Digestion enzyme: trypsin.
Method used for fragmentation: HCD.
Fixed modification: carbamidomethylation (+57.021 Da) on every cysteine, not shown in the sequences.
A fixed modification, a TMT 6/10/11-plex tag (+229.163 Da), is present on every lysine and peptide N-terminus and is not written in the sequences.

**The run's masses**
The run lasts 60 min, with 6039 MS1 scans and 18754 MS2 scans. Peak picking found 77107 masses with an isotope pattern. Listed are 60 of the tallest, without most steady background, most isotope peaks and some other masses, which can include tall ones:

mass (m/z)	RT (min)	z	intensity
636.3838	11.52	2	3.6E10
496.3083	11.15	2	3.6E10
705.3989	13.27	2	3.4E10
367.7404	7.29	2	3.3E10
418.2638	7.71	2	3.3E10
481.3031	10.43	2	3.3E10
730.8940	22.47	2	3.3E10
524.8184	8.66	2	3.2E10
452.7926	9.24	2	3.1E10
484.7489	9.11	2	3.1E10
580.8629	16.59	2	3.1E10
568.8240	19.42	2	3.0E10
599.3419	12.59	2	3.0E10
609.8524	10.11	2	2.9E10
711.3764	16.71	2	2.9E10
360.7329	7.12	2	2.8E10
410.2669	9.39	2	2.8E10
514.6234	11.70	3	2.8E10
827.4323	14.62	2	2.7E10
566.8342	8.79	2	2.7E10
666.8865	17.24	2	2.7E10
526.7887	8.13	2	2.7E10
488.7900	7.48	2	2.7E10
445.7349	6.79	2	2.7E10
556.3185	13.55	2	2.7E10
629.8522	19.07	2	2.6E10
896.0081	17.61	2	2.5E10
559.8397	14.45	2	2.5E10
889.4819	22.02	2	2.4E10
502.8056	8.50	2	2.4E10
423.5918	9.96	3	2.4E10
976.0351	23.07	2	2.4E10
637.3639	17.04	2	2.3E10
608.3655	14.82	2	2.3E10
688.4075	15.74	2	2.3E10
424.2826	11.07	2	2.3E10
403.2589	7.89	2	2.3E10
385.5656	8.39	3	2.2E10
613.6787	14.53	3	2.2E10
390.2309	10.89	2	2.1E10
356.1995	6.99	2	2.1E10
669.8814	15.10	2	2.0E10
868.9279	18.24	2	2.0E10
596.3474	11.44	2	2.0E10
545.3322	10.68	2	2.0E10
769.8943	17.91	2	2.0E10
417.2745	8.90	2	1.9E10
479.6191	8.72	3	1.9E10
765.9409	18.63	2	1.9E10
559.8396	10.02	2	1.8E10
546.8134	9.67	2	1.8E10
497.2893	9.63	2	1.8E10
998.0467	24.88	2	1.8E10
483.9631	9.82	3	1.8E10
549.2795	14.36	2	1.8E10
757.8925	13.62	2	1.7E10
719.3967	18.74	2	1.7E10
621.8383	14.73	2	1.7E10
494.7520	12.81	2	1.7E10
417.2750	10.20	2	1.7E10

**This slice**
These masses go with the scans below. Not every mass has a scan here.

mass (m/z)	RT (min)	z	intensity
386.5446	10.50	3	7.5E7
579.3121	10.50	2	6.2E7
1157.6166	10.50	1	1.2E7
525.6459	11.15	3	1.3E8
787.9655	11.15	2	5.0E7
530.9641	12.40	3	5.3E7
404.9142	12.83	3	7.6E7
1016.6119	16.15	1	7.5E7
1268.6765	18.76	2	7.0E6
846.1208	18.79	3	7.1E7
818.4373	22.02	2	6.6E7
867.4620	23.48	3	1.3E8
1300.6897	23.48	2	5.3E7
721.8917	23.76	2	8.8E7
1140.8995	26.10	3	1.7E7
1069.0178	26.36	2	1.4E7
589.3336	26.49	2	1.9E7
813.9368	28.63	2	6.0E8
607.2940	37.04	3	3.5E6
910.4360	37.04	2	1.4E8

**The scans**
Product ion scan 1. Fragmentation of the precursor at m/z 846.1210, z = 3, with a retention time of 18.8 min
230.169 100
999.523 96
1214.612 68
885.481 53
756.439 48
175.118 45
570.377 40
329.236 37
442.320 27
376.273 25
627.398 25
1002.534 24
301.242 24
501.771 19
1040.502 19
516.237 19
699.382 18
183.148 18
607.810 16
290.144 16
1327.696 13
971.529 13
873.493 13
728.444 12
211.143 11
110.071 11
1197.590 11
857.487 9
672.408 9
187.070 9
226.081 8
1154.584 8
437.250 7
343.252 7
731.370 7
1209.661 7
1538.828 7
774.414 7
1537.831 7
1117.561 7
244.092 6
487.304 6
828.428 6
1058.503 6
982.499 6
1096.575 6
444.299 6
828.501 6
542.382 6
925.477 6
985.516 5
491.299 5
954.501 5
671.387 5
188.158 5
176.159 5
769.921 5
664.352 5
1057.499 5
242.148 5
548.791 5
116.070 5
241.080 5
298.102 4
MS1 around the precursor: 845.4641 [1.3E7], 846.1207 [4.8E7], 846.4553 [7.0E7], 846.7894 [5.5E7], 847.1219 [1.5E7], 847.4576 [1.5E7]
Explained peaks: 230.17 -> intact tag, 999.52 -> b7, 1214.61 -> y8, 885.48 -> b6, 756.44 -> b5, 175.12 -> y1, 570.38 -> b3, 329.24 -> b1, 442.32 -> b2, 627.40 -> b4, 1002.53 -> y6, 301.24 -> a1, 501.77 -> y6++, 516.24 -> y4, 699.38 -> int. PDEK, 183.15 -> int. PL-CO, 607.81 -> y8++, 290.14 -> y2, 1327.70 -> y9, 971.53 -> a7, 873.49 -> y5, 728.44 -> a5, 211.14 -> int. PL, 1197.59 -> y8-NH3, 857.49 -> a6, 187.07 -> int. GE, 226.08 -> int. EN-H2O, 437.25 -> y5++, 1209.66 -> b9, 1538.83 -> y11 isotope, 1537.83 -> y11, 1117.56 -> y7, 244.09 -> int. EN, 487.30 -> int. EK, 982.50 -> b7-NH3, 1096.58 -> b8, 542.38 -> a3, 925.48 -> int. PDEKPE, 985.52 -> y6-NH3, 664.35 -> y9++, 242.15 -> int. LQ
Candidate: VLQGEENPLLPDEKPEDR - 0.99

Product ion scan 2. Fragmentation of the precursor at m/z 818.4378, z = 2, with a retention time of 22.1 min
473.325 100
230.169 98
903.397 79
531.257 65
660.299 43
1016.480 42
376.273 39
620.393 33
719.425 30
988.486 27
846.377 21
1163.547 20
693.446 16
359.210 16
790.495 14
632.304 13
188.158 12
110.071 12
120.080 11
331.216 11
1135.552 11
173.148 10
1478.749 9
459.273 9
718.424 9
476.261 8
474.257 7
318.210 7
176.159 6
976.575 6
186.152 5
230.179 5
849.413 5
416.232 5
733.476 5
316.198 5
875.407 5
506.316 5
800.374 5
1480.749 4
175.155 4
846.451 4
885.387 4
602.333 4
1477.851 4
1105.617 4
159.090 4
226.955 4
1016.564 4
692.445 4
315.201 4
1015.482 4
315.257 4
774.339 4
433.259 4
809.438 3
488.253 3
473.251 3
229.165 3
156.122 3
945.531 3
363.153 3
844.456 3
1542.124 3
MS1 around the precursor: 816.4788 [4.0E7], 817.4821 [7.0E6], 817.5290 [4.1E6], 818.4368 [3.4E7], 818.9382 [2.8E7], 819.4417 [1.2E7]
Explained peaks: 473.33 -> y2, 230.17 -> intact tag, 903.40 -> b6, 531.26 -> b3, 660.30 -> b4, 1016.48 -> b7, 376.27 -> y1, 620.39 -> y3, 988.49 -> a7, 846.38 -> b5, 1163.55 -> b8, 359.21 -> b1, 790.50 -> y5, 632.30 -> a4, 120.08 -> imm F, 331.22 -> a1, 1135.55 -> a8, 976.58 -> y6, 416.23 -> b2, 733.48 -> y4, 875.41 -> a6, 885.39 -> b6-H2O, 1105.62 -> y7, 159.09 -> imm W, 809.44 -> parent-H2O++
Candidate: EGDEWGIFPK - 0.99

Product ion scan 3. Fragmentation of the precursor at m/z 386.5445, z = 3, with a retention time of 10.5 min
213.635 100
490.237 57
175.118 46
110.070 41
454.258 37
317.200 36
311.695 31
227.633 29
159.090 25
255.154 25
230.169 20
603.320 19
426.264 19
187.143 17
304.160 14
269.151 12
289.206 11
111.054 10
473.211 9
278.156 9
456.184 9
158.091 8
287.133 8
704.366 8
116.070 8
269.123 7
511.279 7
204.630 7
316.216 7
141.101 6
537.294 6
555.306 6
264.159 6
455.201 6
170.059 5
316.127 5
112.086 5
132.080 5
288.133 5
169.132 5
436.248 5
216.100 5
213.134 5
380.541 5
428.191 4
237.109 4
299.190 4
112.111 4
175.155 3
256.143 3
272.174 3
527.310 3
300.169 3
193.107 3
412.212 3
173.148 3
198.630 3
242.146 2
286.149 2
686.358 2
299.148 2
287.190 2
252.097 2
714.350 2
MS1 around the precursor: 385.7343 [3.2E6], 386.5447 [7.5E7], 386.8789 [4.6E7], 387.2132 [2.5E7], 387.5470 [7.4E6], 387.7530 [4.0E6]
Explained peaks: 490.24 -> y3, 175.12 -> y1, 110.07 -> imm H, 454.26 -> b2, 317.20 -> b1, 227.63 -> b2++, 159.09 -> imm W, 230.17 -> intact tag, 603.32 -> y4, 426.26 -> a2, 304.16 -> y2, 269.15 -> b3-H2O++, 289.21 -> a1, 473.21 -> y3-NH3, 278.16 -> b3++, 158.09 -> y1-NH3, 287.13 -> y2-NH3, 704.37 -> y5, 537.29 -> b3-H2O, 555.31 -> b3, 316.13 -> int. WE, 112.09 -> imm R-NH3, 288.13 -> int. WE-CO, 436.25 -> b2-H2O, 380.54 -> parent-H2O+++, 237.11 -> y3-NH3++, 272.17 -> int. IW-CO, 527.31 -> a3, 300.17 -> int. IW, 412.21 -> y6-H2O++, 286.15 -> y2-H2O, 686.36 -> y5-H2O
Candidate: SHTIWER - 0.99

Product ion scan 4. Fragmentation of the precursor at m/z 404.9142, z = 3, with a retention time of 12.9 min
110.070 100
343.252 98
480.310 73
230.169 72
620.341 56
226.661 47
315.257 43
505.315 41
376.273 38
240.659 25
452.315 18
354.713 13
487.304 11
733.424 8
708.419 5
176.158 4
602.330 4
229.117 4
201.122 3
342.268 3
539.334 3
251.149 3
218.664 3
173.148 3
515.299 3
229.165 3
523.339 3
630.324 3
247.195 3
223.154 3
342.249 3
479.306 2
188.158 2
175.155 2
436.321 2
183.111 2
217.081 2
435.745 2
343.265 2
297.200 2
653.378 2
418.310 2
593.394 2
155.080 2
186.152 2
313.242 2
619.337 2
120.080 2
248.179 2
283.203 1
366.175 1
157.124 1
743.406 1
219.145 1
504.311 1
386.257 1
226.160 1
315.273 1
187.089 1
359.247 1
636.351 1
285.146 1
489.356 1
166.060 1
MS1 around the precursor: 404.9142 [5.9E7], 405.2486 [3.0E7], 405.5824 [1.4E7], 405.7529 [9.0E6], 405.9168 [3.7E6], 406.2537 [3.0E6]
Explained peaks: 343.25 -> b1, 230.17 -> intact tag, 315.26 -> a1, 505.32 -> y2, 376.27 -> y1, 487.30 -> y2-H2O, 708.42 -> b5, 435.75 -> y6++, 366.18 -> int. PNGP, 359.25 -> y1-NH3
Candidate: LPNGPEK - 0.60; something else - 0.40

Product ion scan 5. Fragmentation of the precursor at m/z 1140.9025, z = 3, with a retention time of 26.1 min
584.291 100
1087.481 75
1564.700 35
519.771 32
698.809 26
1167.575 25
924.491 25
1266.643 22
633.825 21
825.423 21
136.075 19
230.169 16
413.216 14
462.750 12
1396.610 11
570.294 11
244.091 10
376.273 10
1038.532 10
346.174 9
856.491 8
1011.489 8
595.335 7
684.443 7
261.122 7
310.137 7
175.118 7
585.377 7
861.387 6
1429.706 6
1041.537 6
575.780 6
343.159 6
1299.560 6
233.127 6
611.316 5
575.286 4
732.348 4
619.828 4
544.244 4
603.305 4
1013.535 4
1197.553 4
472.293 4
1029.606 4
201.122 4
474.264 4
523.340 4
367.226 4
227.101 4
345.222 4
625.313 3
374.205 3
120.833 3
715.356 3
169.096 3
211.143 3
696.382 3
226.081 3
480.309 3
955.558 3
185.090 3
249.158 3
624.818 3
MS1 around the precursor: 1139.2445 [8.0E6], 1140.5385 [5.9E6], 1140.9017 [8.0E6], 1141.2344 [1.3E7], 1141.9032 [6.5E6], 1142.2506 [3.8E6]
Explained peaks: 584.29 -> b8++, 1087.48 -> y9, 1564.70 -> y14, 519.77 -> b7++, 698.81 -> y12++, 1167.58 -> b8, 924.49 -> b6, 1266.64 -> b9, 633.83 -> b9++, 825.42 -> b5, 136.08 -> imm Y, 230.17 -> intact tag, 413.22 -> b5++, 462.75 -> b6++, 1396.61 -> y12, 244.09 -> int. NE, 1038.53 -> b7, 595.34 -> b3, 310.14 -> int. PPD, 175.12 -> y1, 861.39 -> y7, 1429.71 -> b10, 575.78 -> b8-NH3++, 343.16 -> int. EVN, 1299.56 -> y11, 575.29 -> b8-H2O++, 732.35 -> y6, 544.24 -> y9++, 603.31 -> y5, 201.12 -> int. IS, 474.26 -> y4, 367.23 -> b1, 227.10 -> int. PE, 345.22 -> y3, 625.31 -> b9-NH3++, 715.36 -> b10++, 169.10 -> int. PA, 211.14 -> int. LP, 696.38 -> b4, 226.08 -> int. NE-H2O, 480.31 -> b2, 624.82 -> b9-H2O++
Candidate: HLDTEVNEVYISLLPAPPDPEEEEEVAR via the M+1 peak - 0.99

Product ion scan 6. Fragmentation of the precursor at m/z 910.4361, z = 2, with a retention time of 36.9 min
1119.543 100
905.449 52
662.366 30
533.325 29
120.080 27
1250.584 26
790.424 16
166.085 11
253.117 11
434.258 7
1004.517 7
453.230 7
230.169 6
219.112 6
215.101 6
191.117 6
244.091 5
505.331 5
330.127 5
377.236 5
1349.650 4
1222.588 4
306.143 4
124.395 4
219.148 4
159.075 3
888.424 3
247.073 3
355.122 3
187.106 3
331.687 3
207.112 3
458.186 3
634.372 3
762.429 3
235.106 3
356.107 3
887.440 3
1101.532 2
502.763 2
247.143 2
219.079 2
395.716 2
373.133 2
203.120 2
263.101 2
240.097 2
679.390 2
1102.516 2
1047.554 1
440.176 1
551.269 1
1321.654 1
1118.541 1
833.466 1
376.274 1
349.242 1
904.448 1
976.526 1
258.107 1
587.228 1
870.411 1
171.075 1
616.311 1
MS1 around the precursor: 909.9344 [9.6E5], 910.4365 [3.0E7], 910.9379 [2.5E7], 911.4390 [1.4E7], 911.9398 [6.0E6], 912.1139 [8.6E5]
Explained peaks: 1119.54 -> b8, 905.45 -> b6, 662.37 -> b4, 533.33 -> b3, 120.08 -> imm F, 1250.58 -> b9, 790.42 -> b5, 166.09 -> y1, 253.12 -> y2, 434.26 -> b2, 1004.52 -> b7, 230.17 -> intact tag, 219.11 -> int. FA, 215.10 -> int. DV, 191.12 -> int. FA-CO, 244.09 -> int. QD, 505.33 -> a3, 330.13 -> int. DVD, 377.24 -> b1, 1349.65 -> b10, 1222.59 -> a9, 306.14 -> y3-H2O, 219.15 -> int. VF-CO, 159.08 -> int. AS, 888.42 -> b6-NH3, 247.07 -> int. DM, 355.12 -> int. EQD-H2O, 187.11 -> int. DV-CO, 458.19 -> int. QDVD, 634.37 -> a4, 762.43 -> a5, 235.11 -> y2-H2O, 887.44 -> b6-H2O, 1101.53 -> b8-H2O, 247.14 -> int. VF, 219.08 -> int. DM-CO, 373.13 -> int. EQD, 240.10 -> int. EQ-H2O, 1102.52 -> b8-NH3, 1321.65 -> a10, 349.24 -> a1, 976.53 -> a7, 258.11 -> int. EQ
Candidate: FGVEQDVDMVFASF - 0.99

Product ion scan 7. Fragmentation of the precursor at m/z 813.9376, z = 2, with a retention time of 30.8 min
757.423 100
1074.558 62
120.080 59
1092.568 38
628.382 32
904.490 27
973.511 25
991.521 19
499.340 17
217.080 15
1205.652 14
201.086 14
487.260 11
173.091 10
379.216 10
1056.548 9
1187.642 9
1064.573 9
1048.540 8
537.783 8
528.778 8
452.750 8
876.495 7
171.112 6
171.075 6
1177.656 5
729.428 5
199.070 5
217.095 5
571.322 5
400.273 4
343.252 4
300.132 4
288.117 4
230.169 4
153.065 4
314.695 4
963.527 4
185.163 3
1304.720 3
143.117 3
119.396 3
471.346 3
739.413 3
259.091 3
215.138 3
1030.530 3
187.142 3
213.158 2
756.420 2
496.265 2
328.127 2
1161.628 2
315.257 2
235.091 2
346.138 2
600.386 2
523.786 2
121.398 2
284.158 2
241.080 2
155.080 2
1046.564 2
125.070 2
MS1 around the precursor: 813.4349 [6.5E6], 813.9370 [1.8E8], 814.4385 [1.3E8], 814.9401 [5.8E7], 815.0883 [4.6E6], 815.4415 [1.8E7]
Explained peaks: nothing assigned
Candidate: none found

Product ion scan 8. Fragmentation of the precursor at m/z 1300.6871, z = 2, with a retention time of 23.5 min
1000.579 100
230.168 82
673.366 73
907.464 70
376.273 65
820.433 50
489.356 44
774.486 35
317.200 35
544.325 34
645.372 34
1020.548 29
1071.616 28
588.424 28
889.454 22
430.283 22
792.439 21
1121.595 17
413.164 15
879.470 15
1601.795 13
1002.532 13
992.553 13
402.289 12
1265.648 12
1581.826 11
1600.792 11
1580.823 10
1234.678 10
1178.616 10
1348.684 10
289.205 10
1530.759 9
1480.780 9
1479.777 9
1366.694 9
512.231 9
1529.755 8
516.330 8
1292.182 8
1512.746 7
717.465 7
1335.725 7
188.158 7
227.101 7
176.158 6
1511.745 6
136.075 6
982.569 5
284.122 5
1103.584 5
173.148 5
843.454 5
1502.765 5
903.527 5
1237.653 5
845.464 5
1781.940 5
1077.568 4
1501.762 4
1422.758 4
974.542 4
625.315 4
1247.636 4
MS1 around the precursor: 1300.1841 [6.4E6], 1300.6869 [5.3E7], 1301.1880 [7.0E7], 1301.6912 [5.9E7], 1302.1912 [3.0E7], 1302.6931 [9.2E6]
Explained peaks: 1000.58 -> y7, 230.17 -> intact tag, 673.37 -> b4, 907.46 -> b6, 376.27 -> y1, 820.43 -> b5, 489.36 -> y2, 774.49 -> y5, 317.20 -> b1, 544.33 -> b3, 645.37 -> a4, 1020.55 -> b7, 1071.62 -> y8, 588.42 -> y3, 889.45 -> b6-H2O, 430.28 -> b2, 792.44 -> a5, 1121.60 -> b8, 413.16 -> int. PEGE, 879.47 -> a6, 1601.80 -> b13 isotope, 1002.53 -> b7-H2O, 992.55 -> a7, 402.29 -> a2, 1265.65 -> b10, 1581.83 -> y13 isotope, 1600.79 -> b13, 1580.82 -> y13, 1234.68 -> y9, 1178.62 -> b9, 1348.68 -> b11-H2O, 289.21 -> a1, 1530.76 -> b12 isotope, 1480.78 -> y12 isotope, 1479.78 -> y12, 1366.69 -> b11, 512.23 -> int. PEGEV, 1529.76 -> b12, 516.33 -> a3, 1292.18 -> parent-NH3++, 1512.75 -> b12-H2O isotope, 717.47 -> y4, 1335.73 -> y10, 227.10 -> int. PE, 1511.75 -> b12-H2O, 136.08 -> imm Y, 982.57 -> y7-H2O, 284.12 -> int. PEG, 1103.58 -> b8-H2O, 1502.77 -> a12 isotope, 903.53 -> y6, 1237.65 -> a10, 1501.76 -> a12, 1422.76 -> y11, 625.32 -> int. PEGEVL, 1247.64 -> b10-H2O
Candidate: SLNEFSITGSTYAPEGEVLK - 0.99

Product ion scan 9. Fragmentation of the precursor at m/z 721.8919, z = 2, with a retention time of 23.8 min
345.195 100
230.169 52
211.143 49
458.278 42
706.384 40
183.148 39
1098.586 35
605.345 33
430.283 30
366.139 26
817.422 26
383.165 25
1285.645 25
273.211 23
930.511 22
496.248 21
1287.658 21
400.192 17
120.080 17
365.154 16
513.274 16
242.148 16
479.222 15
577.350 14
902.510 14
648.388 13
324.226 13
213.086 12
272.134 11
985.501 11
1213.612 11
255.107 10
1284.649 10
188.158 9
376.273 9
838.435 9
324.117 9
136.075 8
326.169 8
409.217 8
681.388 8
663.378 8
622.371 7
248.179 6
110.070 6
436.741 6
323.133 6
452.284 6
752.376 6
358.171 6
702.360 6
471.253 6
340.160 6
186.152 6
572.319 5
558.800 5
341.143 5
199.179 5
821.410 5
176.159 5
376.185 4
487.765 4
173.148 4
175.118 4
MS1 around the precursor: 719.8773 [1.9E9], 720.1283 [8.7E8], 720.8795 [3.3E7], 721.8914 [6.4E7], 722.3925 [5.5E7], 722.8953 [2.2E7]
Explained peaks: 345.20 -> b1, 230.17 -> intact tag, 211.14 -> int. PI, 458.28 -> b2, 706.38 -> y6-NH3, 183.15 -> int. PI-CO, 1098.59 -> y9, 605.35 -> b3, 430.28 -> a2, 817.42 -> b5, 383.17 -> y3-NH3, 930.51 -> b6, 496.25 -> y4-NH3, 400.19 -> y3, 120.08 -> imm F, 513.27 -> y4, 242.15 -> int. IQ, 577.35 -> a3, 902.51 -> a6, 324.23 -> int. PII, 213.09 -> int. DP, 272.13 -> y2, 985.50 -> y8, 255.11 -> y2-NH3, 838.44 -> y7, 326.17 -> int. DPI, 452.28 -> int. PIIQ, 702.36 -> b4-H2O, 821.41 -> y7-NH3, 376.19 -> int. LFD, 175.12 -> y1
Candidate: DLFDPIIQD(-18.01)R - 0.85; something else - 0.15

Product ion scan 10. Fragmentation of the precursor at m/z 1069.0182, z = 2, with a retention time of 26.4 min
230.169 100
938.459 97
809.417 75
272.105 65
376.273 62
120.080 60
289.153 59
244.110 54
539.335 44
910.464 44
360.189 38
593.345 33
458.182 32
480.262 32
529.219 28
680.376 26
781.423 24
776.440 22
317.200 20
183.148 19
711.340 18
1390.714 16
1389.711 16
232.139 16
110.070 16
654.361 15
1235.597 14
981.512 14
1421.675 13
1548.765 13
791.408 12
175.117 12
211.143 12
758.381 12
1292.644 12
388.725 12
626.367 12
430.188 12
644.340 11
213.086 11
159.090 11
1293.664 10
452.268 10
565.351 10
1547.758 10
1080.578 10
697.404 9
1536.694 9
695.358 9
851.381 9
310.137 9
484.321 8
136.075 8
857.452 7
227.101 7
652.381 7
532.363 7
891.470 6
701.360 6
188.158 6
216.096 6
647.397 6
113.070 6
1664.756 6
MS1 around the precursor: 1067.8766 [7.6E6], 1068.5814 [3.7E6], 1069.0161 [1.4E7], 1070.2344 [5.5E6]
Explained peaks: 230.17 -> intact tag, 376.27 -> y1, 758.38 -> b5, 701.36 -> b4, 1664.76 -> y14
Candidate: ENPMGMSATPSQGEDK - 0.25; M(+15.99)QQTGFRGEAEQAPGAGR via the M+1 peak - 0.10; something else - 0.65
The fragments do not clearly separate these candidates.

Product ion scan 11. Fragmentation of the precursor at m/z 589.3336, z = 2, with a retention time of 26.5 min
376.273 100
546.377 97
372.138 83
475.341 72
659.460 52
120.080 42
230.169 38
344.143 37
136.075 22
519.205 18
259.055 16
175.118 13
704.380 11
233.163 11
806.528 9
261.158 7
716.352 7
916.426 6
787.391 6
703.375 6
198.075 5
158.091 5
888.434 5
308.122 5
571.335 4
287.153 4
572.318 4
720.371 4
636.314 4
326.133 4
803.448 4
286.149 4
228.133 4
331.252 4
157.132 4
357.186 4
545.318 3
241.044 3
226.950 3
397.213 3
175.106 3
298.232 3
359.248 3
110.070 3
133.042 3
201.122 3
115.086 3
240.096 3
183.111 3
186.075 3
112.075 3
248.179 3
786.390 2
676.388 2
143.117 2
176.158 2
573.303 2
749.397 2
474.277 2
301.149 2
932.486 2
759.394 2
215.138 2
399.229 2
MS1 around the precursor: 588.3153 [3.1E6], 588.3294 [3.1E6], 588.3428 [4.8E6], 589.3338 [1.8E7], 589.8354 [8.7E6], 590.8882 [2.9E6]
Explained peaks: nothing assigned
Candidate: unknown

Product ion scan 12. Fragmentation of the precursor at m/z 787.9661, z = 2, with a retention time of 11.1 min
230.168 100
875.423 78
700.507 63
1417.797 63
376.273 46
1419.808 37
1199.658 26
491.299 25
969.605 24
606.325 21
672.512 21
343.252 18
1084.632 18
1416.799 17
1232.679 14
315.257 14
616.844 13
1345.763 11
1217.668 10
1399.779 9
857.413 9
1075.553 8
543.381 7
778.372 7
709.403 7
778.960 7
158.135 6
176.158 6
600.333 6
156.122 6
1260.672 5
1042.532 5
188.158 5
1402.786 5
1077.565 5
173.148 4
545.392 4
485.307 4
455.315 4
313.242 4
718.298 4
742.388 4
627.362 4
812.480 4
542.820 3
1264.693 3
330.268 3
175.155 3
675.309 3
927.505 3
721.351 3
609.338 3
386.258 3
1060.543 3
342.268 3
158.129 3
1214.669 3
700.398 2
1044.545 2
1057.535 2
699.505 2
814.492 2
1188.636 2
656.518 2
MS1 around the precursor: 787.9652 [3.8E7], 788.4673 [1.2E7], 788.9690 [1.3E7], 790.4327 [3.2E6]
Explained peaks: 230.17 -> intact tag, 875.42 -> y6, 700.51 -> b2, 376.27 -> y1, 1199.66 -> b7, 491.30 -> y2, 969.61 -> b5, 606.33 -> y3, 672.51 -> a2, 343.25 -> b1, 1084.63 -> b6, 1232.68 -> y7, 315.26 -> a1, 616.84 -> y7++, 857.41 -> y6-H2O, 778.37 -> y5, 778.96 -> parent-H2O++, 600.33 -> b7++, 485.31 -> b5++, 455.32 -> int. KP, 627.36 -> int. KPGD, 542.82 -> b6++, 721.35 -> y4, 1214.67 -> y7-H2O
Candidate: IKPGDDDK - 0.99

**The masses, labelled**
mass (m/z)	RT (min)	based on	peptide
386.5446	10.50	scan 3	SHTIWER
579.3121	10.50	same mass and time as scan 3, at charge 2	SHTIWER
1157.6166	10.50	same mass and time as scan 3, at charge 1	SHTIWER
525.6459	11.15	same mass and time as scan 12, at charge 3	IKPGDDDK
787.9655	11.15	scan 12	IKPGDDDK
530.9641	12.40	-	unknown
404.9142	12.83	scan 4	LPNGPEK (uncertain)
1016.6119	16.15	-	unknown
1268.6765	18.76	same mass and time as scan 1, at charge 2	VLQGEENPLLPDEKPEDR
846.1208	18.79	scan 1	VLQGEENPLLPDEKPEDR
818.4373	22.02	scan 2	EGDEWGIFPK
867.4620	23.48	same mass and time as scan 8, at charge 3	SLNEFSITGSTYAPEGEVLK
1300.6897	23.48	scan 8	SLNEFSITGSTYAPEGEVLK
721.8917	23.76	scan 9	DLFDPIIQD(-18.01)R
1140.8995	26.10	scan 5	HLDTEVNEVYISLLPAPPDPEEEEEVAR via the M+1 peak
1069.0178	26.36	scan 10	ENPMGMSATPSQGEDK (only a guess)
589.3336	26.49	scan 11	unknown
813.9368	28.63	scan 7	unknown
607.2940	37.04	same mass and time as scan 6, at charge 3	FGVEQDVDMVFASF
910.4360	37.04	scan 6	FGVEQDVDMVFASF